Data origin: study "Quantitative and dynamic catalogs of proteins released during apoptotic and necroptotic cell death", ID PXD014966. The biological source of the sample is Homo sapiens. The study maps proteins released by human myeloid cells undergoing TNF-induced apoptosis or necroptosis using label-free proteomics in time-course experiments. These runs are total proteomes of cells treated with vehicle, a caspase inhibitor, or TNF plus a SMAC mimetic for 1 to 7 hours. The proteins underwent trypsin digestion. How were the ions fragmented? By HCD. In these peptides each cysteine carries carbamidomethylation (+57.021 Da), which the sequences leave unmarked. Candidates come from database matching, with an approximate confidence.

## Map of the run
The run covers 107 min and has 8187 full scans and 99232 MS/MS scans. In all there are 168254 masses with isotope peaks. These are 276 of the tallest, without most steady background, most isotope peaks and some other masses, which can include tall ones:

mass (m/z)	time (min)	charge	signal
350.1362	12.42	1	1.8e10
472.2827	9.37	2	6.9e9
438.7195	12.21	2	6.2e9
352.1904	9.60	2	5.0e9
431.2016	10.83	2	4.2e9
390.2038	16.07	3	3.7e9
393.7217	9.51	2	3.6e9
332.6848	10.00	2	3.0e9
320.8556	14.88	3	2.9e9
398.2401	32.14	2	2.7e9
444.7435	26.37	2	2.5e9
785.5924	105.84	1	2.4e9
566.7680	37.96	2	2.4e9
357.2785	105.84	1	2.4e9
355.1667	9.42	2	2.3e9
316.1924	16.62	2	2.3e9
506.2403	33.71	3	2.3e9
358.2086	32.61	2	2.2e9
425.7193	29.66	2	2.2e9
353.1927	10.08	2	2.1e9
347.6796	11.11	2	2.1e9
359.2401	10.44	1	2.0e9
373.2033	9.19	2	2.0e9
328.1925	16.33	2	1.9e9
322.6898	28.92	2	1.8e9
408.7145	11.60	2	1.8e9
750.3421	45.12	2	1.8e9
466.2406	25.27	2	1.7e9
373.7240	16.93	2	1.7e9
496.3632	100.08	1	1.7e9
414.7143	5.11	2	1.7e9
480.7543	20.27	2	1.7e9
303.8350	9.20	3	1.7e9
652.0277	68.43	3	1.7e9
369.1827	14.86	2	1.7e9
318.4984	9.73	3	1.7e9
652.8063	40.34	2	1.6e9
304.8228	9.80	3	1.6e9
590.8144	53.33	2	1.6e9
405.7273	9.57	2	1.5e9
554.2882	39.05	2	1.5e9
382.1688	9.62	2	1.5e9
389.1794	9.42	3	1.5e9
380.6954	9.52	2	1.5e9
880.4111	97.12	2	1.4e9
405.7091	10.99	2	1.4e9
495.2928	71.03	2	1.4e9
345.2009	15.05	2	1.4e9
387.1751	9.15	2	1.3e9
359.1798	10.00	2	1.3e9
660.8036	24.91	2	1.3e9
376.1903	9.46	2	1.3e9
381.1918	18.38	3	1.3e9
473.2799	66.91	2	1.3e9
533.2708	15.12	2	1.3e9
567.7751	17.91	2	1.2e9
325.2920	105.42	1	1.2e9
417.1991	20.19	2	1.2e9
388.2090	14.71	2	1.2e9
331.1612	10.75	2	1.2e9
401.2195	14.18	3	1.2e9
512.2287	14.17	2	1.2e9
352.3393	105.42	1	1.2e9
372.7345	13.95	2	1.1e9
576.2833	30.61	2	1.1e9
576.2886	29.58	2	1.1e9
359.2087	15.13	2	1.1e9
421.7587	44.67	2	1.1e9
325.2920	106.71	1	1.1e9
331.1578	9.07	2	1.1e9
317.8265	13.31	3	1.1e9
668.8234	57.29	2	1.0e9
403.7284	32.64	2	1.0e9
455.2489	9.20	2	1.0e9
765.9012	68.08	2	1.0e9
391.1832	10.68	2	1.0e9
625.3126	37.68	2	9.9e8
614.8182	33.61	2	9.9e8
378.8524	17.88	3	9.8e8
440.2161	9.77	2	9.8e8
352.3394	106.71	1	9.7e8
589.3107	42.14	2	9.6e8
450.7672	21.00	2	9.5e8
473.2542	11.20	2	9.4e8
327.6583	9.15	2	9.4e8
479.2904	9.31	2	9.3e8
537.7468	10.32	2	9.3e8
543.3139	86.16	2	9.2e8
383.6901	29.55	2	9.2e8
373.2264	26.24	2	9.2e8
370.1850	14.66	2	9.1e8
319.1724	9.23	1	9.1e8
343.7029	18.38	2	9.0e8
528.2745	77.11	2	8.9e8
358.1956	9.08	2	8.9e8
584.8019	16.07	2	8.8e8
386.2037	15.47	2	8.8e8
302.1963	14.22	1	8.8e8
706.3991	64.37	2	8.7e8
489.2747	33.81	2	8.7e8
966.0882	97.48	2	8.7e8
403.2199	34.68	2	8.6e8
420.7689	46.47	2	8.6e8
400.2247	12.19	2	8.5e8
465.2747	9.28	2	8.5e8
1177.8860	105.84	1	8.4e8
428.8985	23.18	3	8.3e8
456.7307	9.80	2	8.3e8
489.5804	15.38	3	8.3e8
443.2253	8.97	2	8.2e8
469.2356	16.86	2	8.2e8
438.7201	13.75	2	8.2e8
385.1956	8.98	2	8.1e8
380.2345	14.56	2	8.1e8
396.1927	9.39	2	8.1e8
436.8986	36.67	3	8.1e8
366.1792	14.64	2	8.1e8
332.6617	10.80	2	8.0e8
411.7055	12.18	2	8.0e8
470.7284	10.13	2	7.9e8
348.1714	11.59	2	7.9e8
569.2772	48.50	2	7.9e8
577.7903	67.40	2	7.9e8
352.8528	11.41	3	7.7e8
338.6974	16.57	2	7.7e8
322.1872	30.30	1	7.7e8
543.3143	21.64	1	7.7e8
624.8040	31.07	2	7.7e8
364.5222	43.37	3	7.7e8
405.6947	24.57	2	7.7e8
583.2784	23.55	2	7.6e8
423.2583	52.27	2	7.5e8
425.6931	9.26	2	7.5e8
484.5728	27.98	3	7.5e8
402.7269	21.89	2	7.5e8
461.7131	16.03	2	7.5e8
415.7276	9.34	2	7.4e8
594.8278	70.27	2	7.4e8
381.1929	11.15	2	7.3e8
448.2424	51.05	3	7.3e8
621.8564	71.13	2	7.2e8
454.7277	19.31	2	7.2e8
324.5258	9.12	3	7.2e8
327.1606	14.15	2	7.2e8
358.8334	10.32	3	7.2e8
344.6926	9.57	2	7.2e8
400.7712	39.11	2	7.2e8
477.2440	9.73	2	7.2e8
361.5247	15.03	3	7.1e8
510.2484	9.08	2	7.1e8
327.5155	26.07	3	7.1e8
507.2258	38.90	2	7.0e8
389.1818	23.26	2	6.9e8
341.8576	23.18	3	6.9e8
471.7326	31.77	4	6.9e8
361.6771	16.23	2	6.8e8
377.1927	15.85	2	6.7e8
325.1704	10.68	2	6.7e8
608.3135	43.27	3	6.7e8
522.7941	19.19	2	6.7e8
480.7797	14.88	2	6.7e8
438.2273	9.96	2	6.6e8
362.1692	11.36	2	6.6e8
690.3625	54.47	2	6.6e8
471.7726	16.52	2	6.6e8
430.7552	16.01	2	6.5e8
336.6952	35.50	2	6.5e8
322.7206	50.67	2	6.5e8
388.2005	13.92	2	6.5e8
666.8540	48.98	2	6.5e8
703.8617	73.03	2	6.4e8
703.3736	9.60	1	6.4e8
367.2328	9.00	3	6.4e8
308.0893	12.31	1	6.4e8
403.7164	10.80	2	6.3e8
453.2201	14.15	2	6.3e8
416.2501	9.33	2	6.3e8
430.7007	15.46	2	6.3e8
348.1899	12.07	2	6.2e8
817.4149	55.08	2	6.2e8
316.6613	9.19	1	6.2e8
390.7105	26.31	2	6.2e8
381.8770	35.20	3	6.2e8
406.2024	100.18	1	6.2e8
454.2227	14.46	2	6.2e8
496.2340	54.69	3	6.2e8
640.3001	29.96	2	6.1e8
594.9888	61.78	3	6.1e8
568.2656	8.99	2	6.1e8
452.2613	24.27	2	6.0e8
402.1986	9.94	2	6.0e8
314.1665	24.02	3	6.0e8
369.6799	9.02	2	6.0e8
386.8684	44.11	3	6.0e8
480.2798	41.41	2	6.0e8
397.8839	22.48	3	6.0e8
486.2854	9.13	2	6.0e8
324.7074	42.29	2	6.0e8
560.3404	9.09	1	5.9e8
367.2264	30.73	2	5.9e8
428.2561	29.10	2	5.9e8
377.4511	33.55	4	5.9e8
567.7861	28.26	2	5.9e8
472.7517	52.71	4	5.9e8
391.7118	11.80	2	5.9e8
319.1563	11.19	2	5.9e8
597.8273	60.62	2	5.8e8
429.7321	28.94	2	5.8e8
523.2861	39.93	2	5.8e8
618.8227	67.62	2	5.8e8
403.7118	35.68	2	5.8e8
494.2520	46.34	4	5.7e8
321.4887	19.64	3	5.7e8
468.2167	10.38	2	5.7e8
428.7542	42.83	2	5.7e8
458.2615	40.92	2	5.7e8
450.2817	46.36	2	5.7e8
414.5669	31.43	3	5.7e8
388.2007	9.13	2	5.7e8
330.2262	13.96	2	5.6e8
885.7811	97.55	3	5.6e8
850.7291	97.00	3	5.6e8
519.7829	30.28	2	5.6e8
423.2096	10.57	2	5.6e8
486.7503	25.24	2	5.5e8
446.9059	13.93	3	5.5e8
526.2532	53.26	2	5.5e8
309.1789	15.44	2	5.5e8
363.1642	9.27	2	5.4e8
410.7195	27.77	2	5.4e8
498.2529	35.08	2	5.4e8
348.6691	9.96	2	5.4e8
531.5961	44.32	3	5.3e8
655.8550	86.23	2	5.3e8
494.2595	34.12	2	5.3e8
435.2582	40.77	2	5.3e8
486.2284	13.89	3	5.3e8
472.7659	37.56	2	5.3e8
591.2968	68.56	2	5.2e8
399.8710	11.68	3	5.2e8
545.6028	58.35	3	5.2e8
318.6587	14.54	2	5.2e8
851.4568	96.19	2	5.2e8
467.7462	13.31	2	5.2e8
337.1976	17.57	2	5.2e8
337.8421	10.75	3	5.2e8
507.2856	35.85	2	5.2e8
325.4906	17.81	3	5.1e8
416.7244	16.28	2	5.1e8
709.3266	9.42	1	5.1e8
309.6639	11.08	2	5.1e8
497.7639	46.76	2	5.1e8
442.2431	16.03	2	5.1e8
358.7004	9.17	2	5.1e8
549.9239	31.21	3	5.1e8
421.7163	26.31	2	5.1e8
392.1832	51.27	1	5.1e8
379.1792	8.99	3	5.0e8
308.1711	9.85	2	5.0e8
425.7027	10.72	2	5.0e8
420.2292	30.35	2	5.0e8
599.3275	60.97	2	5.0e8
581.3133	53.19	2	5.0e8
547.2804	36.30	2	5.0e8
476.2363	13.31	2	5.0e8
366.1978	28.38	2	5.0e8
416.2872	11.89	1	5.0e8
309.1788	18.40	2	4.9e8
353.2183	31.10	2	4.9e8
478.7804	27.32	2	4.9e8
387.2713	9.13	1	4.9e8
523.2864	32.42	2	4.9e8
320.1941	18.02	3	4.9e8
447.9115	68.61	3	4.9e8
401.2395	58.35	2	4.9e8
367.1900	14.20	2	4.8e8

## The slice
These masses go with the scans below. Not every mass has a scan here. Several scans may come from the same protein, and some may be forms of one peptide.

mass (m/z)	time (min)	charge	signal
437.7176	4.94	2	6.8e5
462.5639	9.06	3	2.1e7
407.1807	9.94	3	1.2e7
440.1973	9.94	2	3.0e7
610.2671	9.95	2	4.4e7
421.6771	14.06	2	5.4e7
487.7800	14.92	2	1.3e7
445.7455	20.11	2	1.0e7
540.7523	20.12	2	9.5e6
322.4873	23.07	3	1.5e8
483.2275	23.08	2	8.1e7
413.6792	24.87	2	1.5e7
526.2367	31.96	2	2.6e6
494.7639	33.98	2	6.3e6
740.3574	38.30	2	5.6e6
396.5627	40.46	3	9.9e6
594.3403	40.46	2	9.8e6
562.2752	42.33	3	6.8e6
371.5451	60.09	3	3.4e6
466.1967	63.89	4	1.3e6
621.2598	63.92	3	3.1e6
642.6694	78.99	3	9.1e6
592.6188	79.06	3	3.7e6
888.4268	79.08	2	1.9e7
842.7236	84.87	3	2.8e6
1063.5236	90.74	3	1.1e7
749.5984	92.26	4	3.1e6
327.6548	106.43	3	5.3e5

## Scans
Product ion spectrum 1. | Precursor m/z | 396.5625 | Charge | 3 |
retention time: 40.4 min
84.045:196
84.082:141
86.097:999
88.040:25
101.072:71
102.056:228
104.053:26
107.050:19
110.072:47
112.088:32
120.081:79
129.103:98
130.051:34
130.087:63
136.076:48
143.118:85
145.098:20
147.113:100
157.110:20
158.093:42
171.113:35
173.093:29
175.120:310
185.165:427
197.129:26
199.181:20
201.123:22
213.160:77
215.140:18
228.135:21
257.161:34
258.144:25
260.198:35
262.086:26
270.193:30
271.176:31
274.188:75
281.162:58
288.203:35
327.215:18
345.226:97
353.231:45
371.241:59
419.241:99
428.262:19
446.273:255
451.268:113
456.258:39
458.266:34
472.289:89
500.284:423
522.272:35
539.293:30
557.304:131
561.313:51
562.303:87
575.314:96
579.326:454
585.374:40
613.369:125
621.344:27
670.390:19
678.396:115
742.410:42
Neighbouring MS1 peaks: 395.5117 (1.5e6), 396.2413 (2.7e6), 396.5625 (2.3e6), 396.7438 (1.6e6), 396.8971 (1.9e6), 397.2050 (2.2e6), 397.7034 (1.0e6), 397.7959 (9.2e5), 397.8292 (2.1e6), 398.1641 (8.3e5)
Peptide: RLTELETAVR
Conf.: secure
Source protein: Dynactin subunit 2 (DCTN2, Q13561)
Peaks accounted for:
- 86.097: Imm-L/I
- 500.284: b4
- 175.120: y1
- 446.273: y4
- 102.056: Imm-E
- 84.045: Imm-E-H2O
- 557.304: y5-H2O
- 613.369: b5
- 345.226: y3
- 575.314: y5
- 472.289: a4
- 143.118: int. AV-CO
- 274.188: y2
- 371.241: b3
- 353.231: b3-H2O
- 742.410: b6
- 158.093: y1-NH3
- 585.374: a5
- 171.113: int. AV
- 257.161: y2-NH3
- 112.088: Imm-R-NH3
- 270.193: b2
- 173.093: int. TA
- 197.129: int. LT-H2O
- 145.098: int. TA-CO
- 157.110: y1-H2O
- 670.390: y6-H2O
- 428.262: y4-H2O
- 327.215: y3-H2O
- 215.140: int. LT

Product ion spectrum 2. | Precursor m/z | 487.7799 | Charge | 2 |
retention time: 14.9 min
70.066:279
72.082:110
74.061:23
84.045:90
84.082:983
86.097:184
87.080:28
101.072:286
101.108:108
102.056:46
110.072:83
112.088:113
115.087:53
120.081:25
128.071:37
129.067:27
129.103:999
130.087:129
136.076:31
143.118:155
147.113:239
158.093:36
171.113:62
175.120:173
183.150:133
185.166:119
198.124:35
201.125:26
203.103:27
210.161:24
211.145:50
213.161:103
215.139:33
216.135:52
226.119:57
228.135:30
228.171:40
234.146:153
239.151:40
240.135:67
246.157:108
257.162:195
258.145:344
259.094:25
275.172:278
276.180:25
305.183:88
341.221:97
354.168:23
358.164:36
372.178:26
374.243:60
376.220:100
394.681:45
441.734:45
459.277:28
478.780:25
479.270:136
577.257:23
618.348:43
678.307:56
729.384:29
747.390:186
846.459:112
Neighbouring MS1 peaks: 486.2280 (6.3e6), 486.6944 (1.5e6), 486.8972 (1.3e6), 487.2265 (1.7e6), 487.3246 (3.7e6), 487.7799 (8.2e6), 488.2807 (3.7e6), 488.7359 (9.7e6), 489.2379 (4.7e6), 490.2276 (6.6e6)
Peptide: KEVIEQTK
Conf.: favoured
Source protein: Nuclear receptor coactivator 4 (NCOA4, Q13772), if the peptide is right
Peaks accounted for:
- 129.103: y1-H2O
- 84.082: Imm-K-NH3
- 258.145: b2
- 101.072: Imm-Q
- 147.113: y1
- 86.097: Imm-L/I
- 479.270: precursor-NH3^2
- 130.087: y1-NH3
- 846.459: y7
- 72.082: Imm-V
- 101.108: a1
- 376.220: y3
- 84.045: Imm-E-H2O
- 240.135: b2-H2O
- 102.056: Imm-E
- 618.348: y5
- 478.780: precursor-H2O^2
- 74.061: Imm-T

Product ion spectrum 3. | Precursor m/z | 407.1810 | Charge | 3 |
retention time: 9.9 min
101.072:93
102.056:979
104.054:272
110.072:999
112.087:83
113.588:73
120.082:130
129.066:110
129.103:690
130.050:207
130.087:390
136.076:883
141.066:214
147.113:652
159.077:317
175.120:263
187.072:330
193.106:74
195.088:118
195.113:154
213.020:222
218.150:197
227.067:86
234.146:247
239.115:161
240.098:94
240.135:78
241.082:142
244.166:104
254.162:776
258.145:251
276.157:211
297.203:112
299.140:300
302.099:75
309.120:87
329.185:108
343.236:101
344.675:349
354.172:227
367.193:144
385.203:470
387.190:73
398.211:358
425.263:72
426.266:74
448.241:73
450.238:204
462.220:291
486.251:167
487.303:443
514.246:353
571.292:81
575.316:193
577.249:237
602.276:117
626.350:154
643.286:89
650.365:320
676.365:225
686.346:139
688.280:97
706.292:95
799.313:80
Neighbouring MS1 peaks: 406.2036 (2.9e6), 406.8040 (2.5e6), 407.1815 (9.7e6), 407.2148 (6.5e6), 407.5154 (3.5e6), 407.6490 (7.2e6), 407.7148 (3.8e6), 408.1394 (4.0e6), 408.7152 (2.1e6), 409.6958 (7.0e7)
Peptide: RPMEEDGEEK
Conf.: secure
Source protein: Interleukin enhancer-binding factor 3 (ILF3, Q12906)
Peaks accounted for:
- 102.056: Imm-E
- 254.162: b2
- 129.103: y1-H2O
- 147.113: y1
- 385.203: b3
- 130.087: y1-NH3
- 514.246: b4
- 462.220: y4
- 104.054: Imm-M
- 258.145: y2-H2O
- 577.249: y5
- 276.157: y2
- 486.251: a4
- 367.193: b3-H2O
- 688.280: y6-H2O
- 706.292: y6
- 643.286: b5
- 112.087: Imm-R-NH3
- 302.099: int. EDG
- 193.106: b3^2
- 387.190: y3-H2O

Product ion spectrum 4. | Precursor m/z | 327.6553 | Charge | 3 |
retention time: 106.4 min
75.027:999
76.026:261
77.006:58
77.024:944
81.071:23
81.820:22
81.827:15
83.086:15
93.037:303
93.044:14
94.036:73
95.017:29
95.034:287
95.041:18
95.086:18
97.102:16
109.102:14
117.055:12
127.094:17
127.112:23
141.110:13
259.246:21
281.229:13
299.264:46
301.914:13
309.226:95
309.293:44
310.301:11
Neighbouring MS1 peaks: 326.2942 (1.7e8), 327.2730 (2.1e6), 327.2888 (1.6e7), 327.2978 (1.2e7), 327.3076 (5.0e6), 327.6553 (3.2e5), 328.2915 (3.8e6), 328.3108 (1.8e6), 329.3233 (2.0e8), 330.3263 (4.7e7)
Peptide: unidentified

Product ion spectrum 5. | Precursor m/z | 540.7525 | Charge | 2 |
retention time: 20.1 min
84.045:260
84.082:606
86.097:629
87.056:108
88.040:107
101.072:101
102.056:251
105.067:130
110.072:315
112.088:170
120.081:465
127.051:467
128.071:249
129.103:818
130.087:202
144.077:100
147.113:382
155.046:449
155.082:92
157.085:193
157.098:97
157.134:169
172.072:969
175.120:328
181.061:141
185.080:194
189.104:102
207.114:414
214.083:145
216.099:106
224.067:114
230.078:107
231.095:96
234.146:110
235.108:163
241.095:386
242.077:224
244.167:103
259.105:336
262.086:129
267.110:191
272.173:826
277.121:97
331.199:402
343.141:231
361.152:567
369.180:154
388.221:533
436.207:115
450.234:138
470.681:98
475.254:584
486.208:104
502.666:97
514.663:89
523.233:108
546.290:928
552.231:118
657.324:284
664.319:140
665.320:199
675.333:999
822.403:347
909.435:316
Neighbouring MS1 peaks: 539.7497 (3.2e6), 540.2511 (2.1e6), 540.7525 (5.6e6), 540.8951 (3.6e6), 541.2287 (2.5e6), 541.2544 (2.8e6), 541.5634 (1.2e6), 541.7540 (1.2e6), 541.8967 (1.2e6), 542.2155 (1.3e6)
Peptide: GNSFEASGPSK
Conf.: secure
Source protein: Interleukin enhancer-binding factor 3 (ILF3, Q12906)
Peaks accounted for:
- 675.333: y7
- 172.072: b2
- 546.290: y6
- 129.103: y1-H2O
- 84.082: Imm-K-NH3
- 475.254: y5
- 388.221: y4
- 120.081: Imm-F
- 155.046: b2-NH3
- 207.114: int. SF-CO
- 331.199: y3
- 241.095: b3-H2O
- 147.113: y1
- 822.403: y8
- 259.105: b3
- 909.435: y9
- 657.324: y7-H2O
- 84.045: Imm-E-H2O
- 102.056: Imm-E
- 242.077: b3-NH3
- 130.087: y1-NH3
- 235.108: int. SF
- 234.146: y2
- 87.056: Imm-N
- 216.099: int. ASG
- 144.077: a2
- 277.121: int. FE
- 155.082: int. GP

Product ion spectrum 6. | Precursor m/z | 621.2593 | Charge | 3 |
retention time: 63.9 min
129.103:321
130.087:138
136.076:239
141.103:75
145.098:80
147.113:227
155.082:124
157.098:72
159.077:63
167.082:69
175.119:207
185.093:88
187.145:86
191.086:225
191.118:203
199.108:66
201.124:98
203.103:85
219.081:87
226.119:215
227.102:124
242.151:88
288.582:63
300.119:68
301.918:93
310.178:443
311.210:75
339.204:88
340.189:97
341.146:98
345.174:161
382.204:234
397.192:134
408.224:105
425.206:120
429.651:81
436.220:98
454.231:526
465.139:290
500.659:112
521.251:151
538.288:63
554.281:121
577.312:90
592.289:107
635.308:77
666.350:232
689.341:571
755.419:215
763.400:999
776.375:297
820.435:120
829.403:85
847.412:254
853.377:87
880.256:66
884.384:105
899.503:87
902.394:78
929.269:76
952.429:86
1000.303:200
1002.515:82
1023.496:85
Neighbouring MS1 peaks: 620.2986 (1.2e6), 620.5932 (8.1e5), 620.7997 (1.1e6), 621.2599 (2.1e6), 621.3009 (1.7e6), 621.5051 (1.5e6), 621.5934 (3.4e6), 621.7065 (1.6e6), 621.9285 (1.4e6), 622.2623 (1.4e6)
Peptide: M[Oxidation]APYQGPDAVPGALDYK with an iron(III) ion in place of three protons (+52.911 Da) (unlocalised)
Conf.: probable
Source protein: Alpha-actinin-4 (ACTN4, O43707)
Peaks accounted for:
- 763.400: y7
- 454.231: int. PGALD
- 310.178: y2
- 129.103: y1-H2O
- 136.076: Imm-Y
- 382.204: y7^2
- 666.350: y6
- 147.113: y1
- 191.086: a2
- 226.119: int. PGA
- 1000.303: b9
- 130.087: y1-NH3
- 155.082: b2-CH4SO
- 425.206: y3
- 242.151: int. GAL
- 339.204: int. PGAL
- 219.081: b2
- 929.269: b8
- 538.288: y4

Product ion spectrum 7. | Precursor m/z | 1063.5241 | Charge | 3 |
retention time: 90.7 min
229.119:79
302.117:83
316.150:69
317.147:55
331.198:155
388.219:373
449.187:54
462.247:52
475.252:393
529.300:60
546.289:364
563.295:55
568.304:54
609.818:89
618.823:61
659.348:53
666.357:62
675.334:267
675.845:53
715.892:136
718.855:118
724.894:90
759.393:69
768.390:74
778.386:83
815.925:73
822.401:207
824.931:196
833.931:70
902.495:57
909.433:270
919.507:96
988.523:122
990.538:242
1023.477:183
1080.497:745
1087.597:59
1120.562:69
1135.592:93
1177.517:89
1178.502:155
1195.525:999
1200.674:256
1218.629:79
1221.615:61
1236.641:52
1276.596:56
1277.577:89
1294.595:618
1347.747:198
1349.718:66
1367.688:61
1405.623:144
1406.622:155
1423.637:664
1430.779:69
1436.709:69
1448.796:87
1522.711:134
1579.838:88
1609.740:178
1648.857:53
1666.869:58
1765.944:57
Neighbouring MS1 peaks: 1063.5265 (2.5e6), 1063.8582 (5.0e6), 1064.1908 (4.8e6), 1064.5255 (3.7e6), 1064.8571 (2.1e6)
Relative to scan 5, this peptide measures about 2108.06 Da heavier. Shared peaks include that scan's y3, y4, y5, y6, y7, y8 and y9.
Peptide: LVSQTGPVHAPIFTMSVEVDGNSFEASGPSK
Conf.: secure
Source protein: Interleukin enhancer-binding factor 3 (ILF3, Q12906)
Peaks accounted for:
- 1195.525: y12
- 1080.497: y11
- 1423.637: y14
- 1294.595: y13
- 475.252: y5
- 388.219: y4
- 546.289: y6
- 909.433: y9
- 675.334: y7
- 1200.674: b12
- 990.538: b10
- 822.401: y8
- 1347.747: b13
- 824.931: b16-H2O^2
- 1023.477: y10
- 1609.740: y16
- 1178.502: y12-NH3
- 1406.622: y14-NH3
- 331.198: y3
- 1405.623: y14-H2O
- 715.892: b14-H2O^2
- 1522.711: y15
- 988.523: b19-H2O^2
- 919.507: b9
- 724.894: b14^2
- 1177.517: y12-H2O
- 1277.577: y13-NH3
- 1579.838: b15
- 1448.796: b14
- 229.119: int. VE
- 833.931: b16^2
- 1430.779: b14-H2O
- 316.150: int. SVE
- 529.300: b5
- 1087.597: b11
- 1666.869: b16
- 1765.944: b17
- 1276.596: y13-H2O
- 317.147: int. SQT
- 568.304: b6-H2O
- 1648.857: b16-H2O

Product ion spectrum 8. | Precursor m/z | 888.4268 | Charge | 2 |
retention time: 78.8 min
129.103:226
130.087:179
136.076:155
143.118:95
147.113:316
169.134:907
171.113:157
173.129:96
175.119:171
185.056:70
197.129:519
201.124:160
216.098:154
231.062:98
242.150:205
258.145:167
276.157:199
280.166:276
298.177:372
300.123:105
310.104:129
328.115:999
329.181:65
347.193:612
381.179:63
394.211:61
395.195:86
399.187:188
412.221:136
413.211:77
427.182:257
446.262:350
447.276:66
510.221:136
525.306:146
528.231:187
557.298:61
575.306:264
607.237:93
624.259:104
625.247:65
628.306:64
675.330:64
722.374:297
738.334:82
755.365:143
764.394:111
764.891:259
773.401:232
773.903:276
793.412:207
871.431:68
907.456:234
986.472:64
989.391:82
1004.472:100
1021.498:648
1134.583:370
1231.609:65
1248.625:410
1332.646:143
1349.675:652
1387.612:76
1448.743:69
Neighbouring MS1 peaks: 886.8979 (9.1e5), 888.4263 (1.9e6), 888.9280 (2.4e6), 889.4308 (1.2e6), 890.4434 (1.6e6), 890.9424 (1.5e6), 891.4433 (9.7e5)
Peptide: DDPVTNLNNAFEVAEK
Conf.: secure
Source protein: Alpha-actinin-4 (ACTN4, O43707)
Peaks accounted for:
- 328.115: b3
- 169.134: int. PV-CO
- 1349.675: y12
- 1021.498: y9
- 347.193: y3
- 197.129: int. PV
- 1248.625: y11
- 298.177: int. PVT
- 1134.583: y10
- 446.262: y4
- 147.113: y1
- 722.374: y6
- 773.903: y14^2 iso1
- 280.166: int. PVT-H2O
- 575.306: y5
- 764.891: y14-NH3^2
- 427.182: b4
- 907.456: y8
- 773.401: y14^2
- 129.103: y1-H2O
- 793.412: y7
- 276.157: y2
- 399.187: a4
- 528.231: b5
- 130.087: y1-NH3
- 258.145: y2-H2O
- 201.124: int. VT
- 171.113: int. VA
- 216.098: int. TN
- 525.306: int. PVTNL
- 755.365: b7
- 1332.646: y12-NH3
- 412.221: int. PVTN
- 510.221: b5-H2O
- 310.104: b3-H2O
- 764.394: y14-H2O^2
- 300.123: a3
- 624.259: b6-H2O
- 1004.472: y9-NH3
- 231.062: b2
- 173.129: int. VT-CO
- 143.118: int. VA-CO
- 738.334: b7-NH3
- 1448.743: y13
- 1231.609: y11-NH3
- 329.181: y3-H2O
- 625.247: b6-NH3
- 557.298: y5-H2O

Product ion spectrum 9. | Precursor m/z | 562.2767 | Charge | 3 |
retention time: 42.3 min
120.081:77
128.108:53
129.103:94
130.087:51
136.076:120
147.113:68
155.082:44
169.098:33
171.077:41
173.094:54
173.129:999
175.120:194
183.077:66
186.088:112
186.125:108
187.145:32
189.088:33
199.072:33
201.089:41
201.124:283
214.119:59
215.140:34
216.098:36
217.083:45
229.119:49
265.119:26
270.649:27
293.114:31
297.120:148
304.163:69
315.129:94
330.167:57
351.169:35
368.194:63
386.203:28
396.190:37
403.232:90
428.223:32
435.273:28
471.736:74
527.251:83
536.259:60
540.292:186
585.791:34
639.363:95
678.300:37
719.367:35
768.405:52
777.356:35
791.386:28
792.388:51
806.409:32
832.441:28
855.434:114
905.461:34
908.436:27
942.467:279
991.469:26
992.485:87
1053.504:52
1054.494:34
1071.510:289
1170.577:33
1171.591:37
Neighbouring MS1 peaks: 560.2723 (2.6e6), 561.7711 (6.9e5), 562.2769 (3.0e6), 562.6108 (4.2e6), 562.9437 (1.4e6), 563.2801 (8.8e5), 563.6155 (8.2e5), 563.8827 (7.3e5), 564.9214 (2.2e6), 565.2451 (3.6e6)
Peptide: SIEANVESSEVHVER
Conf.: secure
Source protein: Syntaxin-12 (STX12, Q86Y82)
Peaks accounted for:
- 173.129: a2
- 1071.510: y9
- 201.124: b2
- 942.467: y8
- 175.120: y1
- 540.292: y4
- 297.120: int. EAN-H2O
- 855.434: y7
- 186.088: int. AN
- 186.125: int. NV-CO
- 639.363: y5
- 315.129: int. EAN
- 403.232: y3
- 527.251: y9-H2O^2
- 471.736: y8^2
- 304.163: y2
- 183.077: int. EA-H2O
- 536.259: y9^2
- 214.119: int. NV
- 330.167: b3
- 173.094: int. EA-CO
- 768.405: y6
- 1053.504: y9-H2O
- 229.119: int. VE
- 217.083: int. ES
- 201.089: int. EA
- 585.791: y10^2
- 189.088: int. ES-CO
- 1170.577: y10
- 199.072: int. ES-H2O
- 428.223: y7^2
- 386.203: y3-NH3
- 270.649: y4^2

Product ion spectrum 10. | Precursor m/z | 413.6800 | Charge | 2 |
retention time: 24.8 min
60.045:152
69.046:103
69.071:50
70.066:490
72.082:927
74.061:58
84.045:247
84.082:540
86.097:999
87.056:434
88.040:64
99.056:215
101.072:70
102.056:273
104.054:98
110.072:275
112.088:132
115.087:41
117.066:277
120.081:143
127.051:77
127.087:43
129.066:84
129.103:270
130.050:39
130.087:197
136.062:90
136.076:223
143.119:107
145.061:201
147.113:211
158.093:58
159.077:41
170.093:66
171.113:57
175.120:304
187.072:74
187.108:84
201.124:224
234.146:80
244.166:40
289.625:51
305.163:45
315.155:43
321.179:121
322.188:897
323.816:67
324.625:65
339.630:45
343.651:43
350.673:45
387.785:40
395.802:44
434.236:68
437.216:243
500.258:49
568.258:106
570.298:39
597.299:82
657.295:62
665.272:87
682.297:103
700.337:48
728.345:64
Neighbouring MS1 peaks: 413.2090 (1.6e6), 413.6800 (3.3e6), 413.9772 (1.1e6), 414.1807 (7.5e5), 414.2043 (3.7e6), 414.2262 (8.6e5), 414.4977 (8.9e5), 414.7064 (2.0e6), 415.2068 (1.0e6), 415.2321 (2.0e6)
Peptide: GSNMDFR
Conf.: secure
Source protein: Eukaryotic translation initiation factor 4H (EIF4H, Q15056)
Peaks accounted for:
- 322.188: y2
- 87.056: Imm-N
- 175.120: y1
- 117.066: a2
- 437.216: y3
- 145.061: b2
- 60.045: Imm-S
- 120.081: Imm-F
- 112.088: Imm-R-NH3
- 568.258: y4
- 682.297: y5
- 104.054: Imm-M
- 665.272: y5-NH3
- 127.051: b2-H2O
- 88.040: Imm-D
- 158.093: y1-NH3
- 305.163: y2-NH3

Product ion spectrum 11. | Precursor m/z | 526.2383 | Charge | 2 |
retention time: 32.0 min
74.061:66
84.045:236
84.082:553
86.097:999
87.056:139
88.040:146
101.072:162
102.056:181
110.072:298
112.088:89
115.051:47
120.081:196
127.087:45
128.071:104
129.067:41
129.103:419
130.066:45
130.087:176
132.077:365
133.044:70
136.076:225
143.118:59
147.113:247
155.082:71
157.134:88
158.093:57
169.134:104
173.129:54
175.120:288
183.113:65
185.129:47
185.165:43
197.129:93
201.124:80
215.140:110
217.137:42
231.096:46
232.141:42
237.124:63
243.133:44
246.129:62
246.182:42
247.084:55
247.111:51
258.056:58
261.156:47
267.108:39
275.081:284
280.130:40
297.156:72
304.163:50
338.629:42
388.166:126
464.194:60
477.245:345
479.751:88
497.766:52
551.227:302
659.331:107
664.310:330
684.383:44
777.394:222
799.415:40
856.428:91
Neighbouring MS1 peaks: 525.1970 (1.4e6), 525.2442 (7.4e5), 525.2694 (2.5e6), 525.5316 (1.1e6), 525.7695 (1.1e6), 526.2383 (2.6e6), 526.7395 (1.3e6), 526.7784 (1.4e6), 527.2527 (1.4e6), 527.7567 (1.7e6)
Peptide: NCLLSCER
Conf.: secure
Source protein: Fanconi anemia group D2 protein (FANCD2, Q9BXW9)
Peaks accounted for:
- 86.097: Imm-L/I
- 664.310: y5
- 551.227: y4
- 175.120: y1
- 275.081: b2
- 84.045: Imm-E-H2O
- 777.394: y6
- 102.056: Imm-E
- 87.056: a1
- 388.166: b3
- 112.088: Imm-R-NH3
- 133.044: Imm-C(cam)
- 464.194: y3
- 258.056: b2-NH3
- 158.093: y1-NH3
- 247.084: a2
- 304.163: y2
- 267.108: y4-H2O^2

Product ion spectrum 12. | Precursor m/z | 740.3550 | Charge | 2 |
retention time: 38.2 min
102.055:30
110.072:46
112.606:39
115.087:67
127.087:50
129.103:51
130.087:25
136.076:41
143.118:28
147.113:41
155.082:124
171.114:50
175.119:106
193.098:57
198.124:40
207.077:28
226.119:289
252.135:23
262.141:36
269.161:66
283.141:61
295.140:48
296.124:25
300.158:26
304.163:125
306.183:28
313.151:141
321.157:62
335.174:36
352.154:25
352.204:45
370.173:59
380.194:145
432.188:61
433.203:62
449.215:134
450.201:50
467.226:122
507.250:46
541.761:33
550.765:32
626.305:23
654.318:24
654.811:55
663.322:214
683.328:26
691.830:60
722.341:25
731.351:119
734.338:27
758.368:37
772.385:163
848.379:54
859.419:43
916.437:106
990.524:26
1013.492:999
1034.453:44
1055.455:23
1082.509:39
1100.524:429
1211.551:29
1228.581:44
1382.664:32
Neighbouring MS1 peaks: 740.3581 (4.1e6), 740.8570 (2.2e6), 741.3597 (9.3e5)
Peptide: PGPQSPGSPLEEER
Conf.: probable
Peaks accounted for:
- 1013.492: y9
- 1100.524: y10
- 226.119: int. PQ
- 663.322: y12^2
- 772.385: y6
- 380.194: b4
- 313.151: int. PQS
- 449.215: b5-H2O
- 304.163: y2
- 155.082: b2
- 467.226: b5
- 731.351: precursor-H2O^2
- 175.119: y1
- 916.437: y8
- 433.203: y3
- 283.141: int. GPQ
- 691.830: y13^2
- 370.173: int. GPQS
- 654.811: y12-NH3^2
- 450.201: b5-NH3
- 127.087: a2
- 295.140: int. PQS-H2O
- 507.250: y9^2
- 1228.581: y11
- 859.419: y7
- 198.124: int. PQ-CO
- 1082.509: y10-H2O
- 541.761: y10-H2O^2
- 550.765: y10^2
- 1382.664: y13
- 102.055: Imm-E
- 1211.551: y11-NH3
- 654.318: y12-H2O^2
- 252.135: b3

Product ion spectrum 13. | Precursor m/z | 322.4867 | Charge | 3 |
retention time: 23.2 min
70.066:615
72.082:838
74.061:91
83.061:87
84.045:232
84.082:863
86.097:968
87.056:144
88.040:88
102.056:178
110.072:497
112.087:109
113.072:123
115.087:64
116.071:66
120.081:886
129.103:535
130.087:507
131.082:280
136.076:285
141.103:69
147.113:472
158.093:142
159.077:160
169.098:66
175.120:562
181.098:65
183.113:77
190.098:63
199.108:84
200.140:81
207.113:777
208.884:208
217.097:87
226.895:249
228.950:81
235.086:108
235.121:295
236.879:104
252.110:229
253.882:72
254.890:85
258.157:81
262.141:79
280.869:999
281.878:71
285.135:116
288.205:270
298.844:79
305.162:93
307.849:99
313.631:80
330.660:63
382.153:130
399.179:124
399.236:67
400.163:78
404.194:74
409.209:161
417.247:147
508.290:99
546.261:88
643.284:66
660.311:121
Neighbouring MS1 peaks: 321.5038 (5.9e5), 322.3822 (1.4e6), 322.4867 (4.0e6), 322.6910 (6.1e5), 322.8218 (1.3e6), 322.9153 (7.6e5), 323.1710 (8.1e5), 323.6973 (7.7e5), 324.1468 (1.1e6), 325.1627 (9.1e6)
Peptide: ASFNHFDK
Conf.: secure
Source protein: Alpha-actinin-4 (ACTN4, O43707)
Peaks accounted for:
- 120.081: Imm-F
- 84.082: Imm-K-NH3
- 129.103: y1-H2O
- 130.087: y1-NH3
- 110.072: Imm-H
- 147.113: y1
- 131.082: a2
- 409.209: y3
- 159.077: b2
- 87.056: Imm-N
- 399.179: int. FNH
- 660.311: y5
- 74.061: y1^2
- 88.040: Imm-D
- 262.141: y2
- 400.163: int. HFD
- 404.194: y6^2
- 643.284: y5-NH3
- 330.660: y5^2

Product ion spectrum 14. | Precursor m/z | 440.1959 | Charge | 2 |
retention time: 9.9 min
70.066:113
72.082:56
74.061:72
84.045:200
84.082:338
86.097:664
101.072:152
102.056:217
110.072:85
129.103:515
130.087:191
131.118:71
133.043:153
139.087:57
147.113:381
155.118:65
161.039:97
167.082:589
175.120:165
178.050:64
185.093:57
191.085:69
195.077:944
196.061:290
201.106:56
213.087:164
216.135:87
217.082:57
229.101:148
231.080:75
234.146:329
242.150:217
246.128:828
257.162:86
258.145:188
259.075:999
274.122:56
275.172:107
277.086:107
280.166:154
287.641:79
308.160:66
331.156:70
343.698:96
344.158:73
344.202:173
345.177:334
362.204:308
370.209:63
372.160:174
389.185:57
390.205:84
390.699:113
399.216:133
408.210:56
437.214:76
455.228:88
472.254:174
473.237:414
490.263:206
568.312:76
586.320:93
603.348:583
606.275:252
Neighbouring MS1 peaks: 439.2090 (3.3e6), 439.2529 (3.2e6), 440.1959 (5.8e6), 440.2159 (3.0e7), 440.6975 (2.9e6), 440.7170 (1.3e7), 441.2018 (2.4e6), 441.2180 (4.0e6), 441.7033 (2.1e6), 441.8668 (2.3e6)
Peptide: CISEDQK
Conf.: secure
Source protein: Cell growth-regulating nucleolar protein (LYAR, Q9NX58)
Peaks accounted for:
- 246.128: a2
- 86.097: Imm-L/I
- 129.103: y1-H2O
- 147.113: y1
- 84.082: Imm-K-NH3
- 606.275: y5
- 102.056: Imm-E
- 84.045: Imm-E-H2O
- 130.087: y1-NH3
- 258.145: y2-NH3
- 133.043: a1
- 101.072: Imm-Q
- 275.172: y2
- 257.162: y2-H2O
- 390.205: y3
- 274.122: b2

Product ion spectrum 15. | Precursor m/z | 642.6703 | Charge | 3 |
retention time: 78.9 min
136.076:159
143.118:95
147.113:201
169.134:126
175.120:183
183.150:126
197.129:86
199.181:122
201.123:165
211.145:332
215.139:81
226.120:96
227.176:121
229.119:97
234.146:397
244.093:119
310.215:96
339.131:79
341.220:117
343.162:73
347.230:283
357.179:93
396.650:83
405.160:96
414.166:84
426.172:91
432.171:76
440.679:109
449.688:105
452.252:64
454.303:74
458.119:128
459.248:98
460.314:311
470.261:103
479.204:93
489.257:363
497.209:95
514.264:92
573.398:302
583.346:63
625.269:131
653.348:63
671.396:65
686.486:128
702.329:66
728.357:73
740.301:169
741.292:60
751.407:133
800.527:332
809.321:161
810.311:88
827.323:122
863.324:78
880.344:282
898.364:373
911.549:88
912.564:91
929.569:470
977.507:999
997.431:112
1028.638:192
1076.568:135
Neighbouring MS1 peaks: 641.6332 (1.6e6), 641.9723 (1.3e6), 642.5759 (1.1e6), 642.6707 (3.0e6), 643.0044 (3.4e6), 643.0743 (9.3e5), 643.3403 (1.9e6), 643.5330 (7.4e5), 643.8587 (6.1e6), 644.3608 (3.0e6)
Peptide: SNHSAQDSAVENLLLLSK
Conf.: secure
Source protein: DNA-binding protein Ikaros (IKZF1, Q13422)
Peaks accounted for:
- 929.569: y8
- 234.146: y2
- 898.364: b9
- 800.527: y7
- 460.314: y4
- 573.398: y5
- 347.230: y3
- 147.113: y1
- 1028.638: y9
- 740.301: b7
- 201.123: int. LS
- 809.321: b8-H2O
- 625.269: b6
- 686.486: y6
- 827.323: b8
- 199.181: int. LL-CO
- 227.176: int. LL
- 244.093: int. QD
- 341.220: int. NLL
- 997.431: b10
- 440.679: b9-H2O^2
- 449.688: b9^2
- 470.261: int. ENLL
- 229.119: int. VE
- 405.160: b8-H2O^2
- 497.209: b5
- 479.204: b5-H2O
- 357.179: int. ENL
- 426.172: b4
- 810.311: b8-NH3
- 911.549: y8-H2O
- 414.166: b8^2
- 454.303: int. NLLL
- 343.162: int. VEN

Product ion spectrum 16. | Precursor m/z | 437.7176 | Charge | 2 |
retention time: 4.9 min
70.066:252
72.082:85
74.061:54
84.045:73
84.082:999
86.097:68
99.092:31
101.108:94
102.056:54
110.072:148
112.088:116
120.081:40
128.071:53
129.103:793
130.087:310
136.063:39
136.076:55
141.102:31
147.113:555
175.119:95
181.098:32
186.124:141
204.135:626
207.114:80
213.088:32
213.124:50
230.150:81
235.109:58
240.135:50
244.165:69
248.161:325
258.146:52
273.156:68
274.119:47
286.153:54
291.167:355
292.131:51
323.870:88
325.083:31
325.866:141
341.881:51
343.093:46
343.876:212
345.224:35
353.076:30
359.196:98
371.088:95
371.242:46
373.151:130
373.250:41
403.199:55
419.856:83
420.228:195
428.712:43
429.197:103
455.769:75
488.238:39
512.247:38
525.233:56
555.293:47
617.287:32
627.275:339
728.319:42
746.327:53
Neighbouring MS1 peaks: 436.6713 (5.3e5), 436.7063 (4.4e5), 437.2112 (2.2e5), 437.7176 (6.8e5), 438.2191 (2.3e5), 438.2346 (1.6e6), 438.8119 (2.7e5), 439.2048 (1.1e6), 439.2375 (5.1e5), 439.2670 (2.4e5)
Peptide: REPEDTK
Conf.: uncertain
Source protein: Peptidylprolyl isomerase domain and WD repeat-containing protein 1 (PPWD1, Q96BP3), if the peptide is right
Peaks accounted for:
- 84.082: Imm-K-NH3
- 129.103: y1-H2O
- 147.113: y1
- 627.275: b5
- 248.161: y2
- 130.087: y1-NH3
- 70.066: Imm-P
- 112.088: Imm-R-NH3
- 101.108: Imm-K
- 230.150: y2-H2O
- 84.045: Imm-E-H2O
- 102.056: Imm-E
- 286.153: b2
- 74.061: Imm-T
- 428.712: precursor-H2O^2
- 728.319: b6
- 512.247: b4

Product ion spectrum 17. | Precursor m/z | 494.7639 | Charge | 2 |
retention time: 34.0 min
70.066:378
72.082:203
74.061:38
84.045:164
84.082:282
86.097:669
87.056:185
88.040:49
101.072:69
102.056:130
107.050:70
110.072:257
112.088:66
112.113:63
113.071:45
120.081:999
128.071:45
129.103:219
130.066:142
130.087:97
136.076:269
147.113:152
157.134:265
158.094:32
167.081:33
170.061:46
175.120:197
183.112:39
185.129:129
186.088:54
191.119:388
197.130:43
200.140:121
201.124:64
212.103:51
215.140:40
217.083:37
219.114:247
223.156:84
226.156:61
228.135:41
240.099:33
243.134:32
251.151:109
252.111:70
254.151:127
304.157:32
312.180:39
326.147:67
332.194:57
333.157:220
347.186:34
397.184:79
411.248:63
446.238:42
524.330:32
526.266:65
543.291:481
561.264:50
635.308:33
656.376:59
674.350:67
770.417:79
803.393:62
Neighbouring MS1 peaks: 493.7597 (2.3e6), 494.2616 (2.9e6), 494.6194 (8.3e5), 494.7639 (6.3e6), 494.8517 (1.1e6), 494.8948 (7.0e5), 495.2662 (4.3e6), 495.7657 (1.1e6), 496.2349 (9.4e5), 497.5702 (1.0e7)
Peptide: FANLPNNAK
Conf.: secure
Source protein: Tether containing UBX domain for GLUT4 (ASPSCR1, Q9BZE9)
Peaks accounted for:
- 120.081: Imm-F
- 86.097: Imm-L/I
- 543.291: b5
- 191.119: a2
- 70.066: Imm-P
- 84.082: Imm-K-NH3
- 219.114: b2
- 333.157: b3
- 129.103: y1-H2O
- 87.056: Imm-N
- 147.113: y1
- 200.140: y2-H2O
- 130.087: y1-NH3
- 397.184: int. PNNA
- 770.417: y7
- 326.147: int. PNN
- 526.266: b5-NH3
- 201.124: y2-NH3
- 656.376: y6
- 332.194: y3
- 186.088: int. AN
- 212.103: int. PN
- 446.238: b4
- 228.135: int. NL
- 158.094: int. AN-CO

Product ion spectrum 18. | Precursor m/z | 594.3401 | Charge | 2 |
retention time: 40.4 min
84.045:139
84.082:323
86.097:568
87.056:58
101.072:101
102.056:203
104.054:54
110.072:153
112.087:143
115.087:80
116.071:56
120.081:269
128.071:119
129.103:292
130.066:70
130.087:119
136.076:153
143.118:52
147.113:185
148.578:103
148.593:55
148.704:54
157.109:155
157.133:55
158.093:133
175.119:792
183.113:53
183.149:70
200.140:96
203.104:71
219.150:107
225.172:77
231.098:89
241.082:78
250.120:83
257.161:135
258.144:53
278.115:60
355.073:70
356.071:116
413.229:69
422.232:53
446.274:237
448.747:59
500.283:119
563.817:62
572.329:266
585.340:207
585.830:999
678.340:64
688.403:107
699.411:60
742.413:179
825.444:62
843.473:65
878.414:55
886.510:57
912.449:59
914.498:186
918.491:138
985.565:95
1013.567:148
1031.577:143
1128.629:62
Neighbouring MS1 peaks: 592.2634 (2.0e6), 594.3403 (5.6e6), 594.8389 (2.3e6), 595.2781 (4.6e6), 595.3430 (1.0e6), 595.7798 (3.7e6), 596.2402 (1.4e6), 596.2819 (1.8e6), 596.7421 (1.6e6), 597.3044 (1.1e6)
Same neutral mass as scan 1, in a different charge state and at about the same time. Shared peaks include that scan's b4, b6, y1 and y4.
Peptide: RLTELETAVR
Conf.: secure
Source protein: Dynactin subunit 2 (DCTN2, Q13561)
Peaks accounted for:
- 585.830: precursor-NH3^2
- 175.119: y1
- 86.097: Imm-L/I
- 446.274: y4
- 585.340: precursor-H2O^2
- 102.056: Imm-E
- 914.498: b8
- 742.413: b6
- 157.109: y1-H2O
- 1013.567: b9
- 1031.577: y9
- 112.087: Imm-R-NH3
- 84.045: Imm-E-H2O
- 918.491: y8
- 257.161: y2-NH3
- 158.093: y1-NH3
- 500.283: b4
- 688.403: y6
- 985.565: a9
- 231.098: int. TE
- 203.104: int. TE-CO
- 413.229: b7-H2O^2
- 825.444: b7-H2O
- 448.747: b8-H2O^2
- 422.232: b7^2

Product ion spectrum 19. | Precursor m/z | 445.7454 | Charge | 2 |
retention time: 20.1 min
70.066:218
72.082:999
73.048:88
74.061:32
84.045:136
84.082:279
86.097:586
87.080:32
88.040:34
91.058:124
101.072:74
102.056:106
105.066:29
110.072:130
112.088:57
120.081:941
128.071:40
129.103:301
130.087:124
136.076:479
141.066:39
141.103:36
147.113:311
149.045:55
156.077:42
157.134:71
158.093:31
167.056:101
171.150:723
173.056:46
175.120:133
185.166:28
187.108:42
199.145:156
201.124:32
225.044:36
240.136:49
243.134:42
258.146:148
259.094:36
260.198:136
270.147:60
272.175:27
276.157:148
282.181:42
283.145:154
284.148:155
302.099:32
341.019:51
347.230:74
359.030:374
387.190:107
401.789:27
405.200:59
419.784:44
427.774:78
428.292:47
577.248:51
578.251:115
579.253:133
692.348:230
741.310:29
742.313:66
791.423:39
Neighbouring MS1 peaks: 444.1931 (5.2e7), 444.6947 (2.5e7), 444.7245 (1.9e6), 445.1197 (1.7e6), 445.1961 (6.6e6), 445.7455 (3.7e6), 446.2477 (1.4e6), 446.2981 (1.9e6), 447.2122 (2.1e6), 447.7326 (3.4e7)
Peptide: VVSSIEQ[Deamidated]K
Conf.: secure
Source protein: 14-3-3 protein zeta/delta (YWHAZ, P63104)
Peaks accounted for:
- 72.082: Imm-V
- 171.150: a2
- 86.097: Imm-L/I
- 147.113: y1
- 129.103: y1-H2O
- 84.082: Imm-K-NH3
- 692.348: y6
- 199.145: b2
- 258.146: y2-H2O
- 276.157: y2
- 84.045: Imm-E-H2O
- 130.087: y1-NH3
- 387.190: y3-H2O
- 102.056: Imm-E
- 405.200: y3
- 791.423: y7

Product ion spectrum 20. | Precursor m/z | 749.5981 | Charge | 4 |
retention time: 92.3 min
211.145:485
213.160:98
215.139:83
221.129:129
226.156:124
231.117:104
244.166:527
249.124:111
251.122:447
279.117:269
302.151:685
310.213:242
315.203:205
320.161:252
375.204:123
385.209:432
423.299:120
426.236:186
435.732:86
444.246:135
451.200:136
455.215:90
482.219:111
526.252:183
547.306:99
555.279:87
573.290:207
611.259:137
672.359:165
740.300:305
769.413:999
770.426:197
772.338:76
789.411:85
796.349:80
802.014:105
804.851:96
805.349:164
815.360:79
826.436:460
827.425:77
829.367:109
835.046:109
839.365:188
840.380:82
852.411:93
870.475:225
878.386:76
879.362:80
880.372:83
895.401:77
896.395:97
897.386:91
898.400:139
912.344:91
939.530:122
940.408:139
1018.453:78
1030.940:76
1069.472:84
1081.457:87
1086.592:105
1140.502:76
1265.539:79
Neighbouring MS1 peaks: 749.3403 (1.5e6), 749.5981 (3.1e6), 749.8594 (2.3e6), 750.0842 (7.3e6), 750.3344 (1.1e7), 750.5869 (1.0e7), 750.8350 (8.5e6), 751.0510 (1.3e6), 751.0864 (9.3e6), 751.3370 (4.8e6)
Peptide: TDYM[Oxidation]VGSYGPRAEEYEFLTPVEEAPK selected as M+1
Conf.: probable
Source protein: Rho GDP-dissociation inhibitor 1 (ARHGDIA, P52565)
Peaks accounted for:
- 769.413: y7
- 244.166: y2
- 385.209: y7^2
- 573.290: y5
- 315.203: y3
- 426.236: y4-H2O
- 526.252: int. PVEEA
- 672.359: y6
- 444.246: y4
- 226.156: y2-H2O
- 455.215: int. PVEE
- 555.279: y5-H2O
- 435.732: y8^2

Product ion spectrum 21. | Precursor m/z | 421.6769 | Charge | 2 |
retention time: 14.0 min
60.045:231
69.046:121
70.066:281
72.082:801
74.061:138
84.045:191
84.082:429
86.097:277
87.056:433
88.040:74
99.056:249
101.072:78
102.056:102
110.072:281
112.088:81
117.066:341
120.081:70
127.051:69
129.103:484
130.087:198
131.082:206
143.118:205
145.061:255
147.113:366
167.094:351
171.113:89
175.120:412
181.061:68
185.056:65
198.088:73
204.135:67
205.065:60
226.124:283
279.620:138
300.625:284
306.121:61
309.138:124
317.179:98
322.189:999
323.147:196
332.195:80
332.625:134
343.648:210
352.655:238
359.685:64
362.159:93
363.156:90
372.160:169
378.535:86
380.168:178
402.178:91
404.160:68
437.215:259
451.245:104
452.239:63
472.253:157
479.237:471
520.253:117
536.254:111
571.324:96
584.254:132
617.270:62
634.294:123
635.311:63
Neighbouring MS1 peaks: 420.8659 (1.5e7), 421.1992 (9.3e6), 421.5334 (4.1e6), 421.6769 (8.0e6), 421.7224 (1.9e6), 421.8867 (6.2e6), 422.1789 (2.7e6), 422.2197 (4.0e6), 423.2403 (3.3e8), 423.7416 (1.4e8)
Against scan 10, the neutral mass is about 15.99 Da heavier. The peaks in common include that scan's b2, y1, y2 and y3. Moved by the same mass: scan 10's y4 to 584.254.
Peptide: GSNM[Oxidation]DFR
Conf.: secure
Source protein: Eukaryotic translation initiation factor 4H (EIF4H, Q15056)
Peaks accounted for:
- 322.189: y2
- 87.056: Imm-N
- 175.120: y1
- 117.066: a2
- 437.215: y3
- 145.061: b2
- 60.045: Imm-S
- 584.254: y4
- 634.294: y5-CH4SO
- 520.253: y4-CH4SO
- 112.088: Imm-R-NH3
- 88.040: Imm-D
- 120.081: Imm-F
- 127.051: b2-H2O

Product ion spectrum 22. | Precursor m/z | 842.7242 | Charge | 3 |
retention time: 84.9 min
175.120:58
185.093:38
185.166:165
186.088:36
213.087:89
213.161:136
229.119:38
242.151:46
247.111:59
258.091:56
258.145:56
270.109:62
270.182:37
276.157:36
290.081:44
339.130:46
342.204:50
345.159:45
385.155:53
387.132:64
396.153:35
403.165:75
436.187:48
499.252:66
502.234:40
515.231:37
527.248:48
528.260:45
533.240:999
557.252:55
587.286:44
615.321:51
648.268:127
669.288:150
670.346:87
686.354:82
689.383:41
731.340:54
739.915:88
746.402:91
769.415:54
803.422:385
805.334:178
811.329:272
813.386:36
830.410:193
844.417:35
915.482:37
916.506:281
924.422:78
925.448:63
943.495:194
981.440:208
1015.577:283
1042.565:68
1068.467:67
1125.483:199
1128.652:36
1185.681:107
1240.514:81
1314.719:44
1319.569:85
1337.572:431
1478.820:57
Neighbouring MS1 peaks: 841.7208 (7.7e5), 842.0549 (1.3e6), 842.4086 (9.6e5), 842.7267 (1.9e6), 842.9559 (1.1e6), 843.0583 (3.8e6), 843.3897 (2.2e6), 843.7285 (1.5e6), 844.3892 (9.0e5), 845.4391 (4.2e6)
Peptide: VLECLASGIVM[Oxidation]PDGSGIYDPCEK
Conf.: secure
Source protein: Interleukin enhancer-binding factor 3 (ILF3, Q12906)
Peaks accounted for:
- 533.240: y4
- 1337.572: y12
- 811.329: y6
- 981.440: y8
- 1125.483: y10
- 943.495: b9
- 830.410: b8
- 185.166: a2
- 669.288: y12^2
- 213.161: b2
- 648.268: y5
- 213.087: int. PD
- 1319.569: y12-H2O
- 686.354: b6
- 1240.514: y11
- 924.422: y7
- 403.165: int. LEC
- 1042.565: b10
- 1068.467: y9
- 387.132: int. PCE
- 270.109: int. PDG
- 247.111: int. VM[Oxidation]
- 258.091: int. PC
- 258.145: y2-H2O
- 385.155: int. LEC-H2O
- 615.321: b5
- 342.204: b3
- 527.248: int. PDGSGI
- 436.187: y3
- 345.159: int. CLA
- 290.081: int. EC
- 502.234: b4
- 185.093: int. PD-CO
- 515.231: y4-H2O
- 270.182: int. GIV
- 276.157: y2

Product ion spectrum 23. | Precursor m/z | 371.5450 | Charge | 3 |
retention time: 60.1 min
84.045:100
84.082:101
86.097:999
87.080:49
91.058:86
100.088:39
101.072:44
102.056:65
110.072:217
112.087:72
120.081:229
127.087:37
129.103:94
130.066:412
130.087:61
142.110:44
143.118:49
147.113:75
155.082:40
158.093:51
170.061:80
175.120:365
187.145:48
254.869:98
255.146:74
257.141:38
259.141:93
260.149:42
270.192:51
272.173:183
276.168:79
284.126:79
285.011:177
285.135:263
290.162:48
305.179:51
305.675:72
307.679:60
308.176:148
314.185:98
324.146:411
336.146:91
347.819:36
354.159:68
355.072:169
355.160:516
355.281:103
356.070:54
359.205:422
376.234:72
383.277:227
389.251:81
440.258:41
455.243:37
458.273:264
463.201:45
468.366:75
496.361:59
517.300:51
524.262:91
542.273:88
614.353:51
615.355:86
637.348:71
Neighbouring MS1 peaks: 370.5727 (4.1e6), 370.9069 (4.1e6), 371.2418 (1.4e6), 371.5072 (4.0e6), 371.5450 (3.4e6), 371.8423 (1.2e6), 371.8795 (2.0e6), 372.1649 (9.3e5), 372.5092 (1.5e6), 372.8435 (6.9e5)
Peptide: GIHFSIVSPR
Conf.: secure
Source protein: Mediator of RNA polymerase II transcription subunit 25 (MED25, Q71SY5)
Peaks accounted for:
- 86.097: Imm-L/I
- 359.205: y3
- 175.120: y1
- 458.273: y4
- 285.135: int. HF
- 120.081: Imm-F
- 110.072: Imm-H
- 272.173: y2
- 308.176: b3
- 524.262: b5-H2O
- 542.273: b5
- 255.146: y2-NH3
- 112.087: Imm-R-NH3
- 637.348: b6-H2O
- 158.093: y1-NH3
- 143.118: a2
- 290.162: b3-H2O
- 257.141: int. HF-CO
- 455.243: b4

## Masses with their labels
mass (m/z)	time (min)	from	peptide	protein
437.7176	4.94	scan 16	REPEDTK (only a guess)	PPWD1, if the peptide is right
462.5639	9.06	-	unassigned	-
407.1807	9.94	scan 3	RPMEEDGEEK	ILF3
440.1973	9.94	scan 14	CISEDQK	LYAR
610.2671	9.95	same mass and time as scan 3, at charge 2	RPMEEDGEEK	ILF3
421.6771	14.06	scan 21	GSNM[Oxidation]DFR	EIF4H
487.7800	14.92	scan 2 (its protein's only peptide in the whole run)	KEVIEQTK (uncertain)	NCOA4, if the peptide is right (rests on one peptide)
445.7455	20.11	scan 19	VVSSIEQ[Deamidated]K	YWHAZ
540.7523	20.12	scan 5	GNSFEASGPSK	ILF3
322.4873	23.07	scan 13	ASFNHFDK	ACTN4
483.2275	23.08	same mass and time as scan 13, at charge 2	ASFNHFDK	ACTN4
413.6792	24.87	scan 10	GSNMDFR	EIF4H
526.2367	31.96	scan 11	NCLLSCER	FANCD2
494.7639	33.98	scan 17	FANLPNNAK	ASPSCR1
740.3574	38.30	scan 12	PGPQSPGSPLEEER	-
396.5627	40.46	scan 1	RLTELETAVR	DCTN2
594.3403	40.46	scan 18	RLTELETAVR	DCTN2
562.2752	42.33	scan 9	SIEANVESSEVHVER	STX12
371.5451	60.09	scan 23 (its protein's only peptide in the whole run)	GIHFSIVSPR	MED25 (rests on one peptide)
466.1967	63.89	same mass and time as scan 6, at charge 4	M[Oxidation]APYQGPDAVPGALDYK plus an iron(III) ion in place of three protons (+52.911 Da), site not determined	ACTN4
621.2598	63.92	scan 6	M[Oxidation]APYQGPDAVPGALDYK with an iron(III) ion in place of three protons (+52.911 Da) (unlocalised)	ACTN4
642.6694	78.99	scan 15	SNHSAQDSAVENLLLLSK	IKZF1
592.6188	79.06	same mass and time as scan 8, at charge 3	DDPVTNLNNAFEVAEK	ACTN4
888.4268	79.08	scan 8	DDPVTNLNNAFEVAEK	ACTN4
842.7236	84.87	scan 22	VLECLASGIVM[Oxidation]PDGSGIYDPCEK	ILF3
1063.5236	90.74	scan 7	LVSQTGPVHAPIFTMSVEVDGNSFEASGPSK	ILF3
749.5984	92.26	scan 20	TDYM[Oxidation]VGSYGPRAEEYEFLTPVEEAPK selected as M+1	ARHGDIA
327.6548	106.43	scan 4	unassigned	-

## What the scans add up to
- Scans 3, 5, 7 and 22: 4 peptides of Interleukin enhancer-binding factor 3 (ILF3, Q12906). These scans cover residues 275-297, 372-381 and 420-450 of its 894 residues.
- Scans 6, 8 and 13: 3 peptides of Alpha-actinin-4 (ACTN4, O43707). These scans cover residues 218-233, 772-779 and 883-899 of its 911 residues.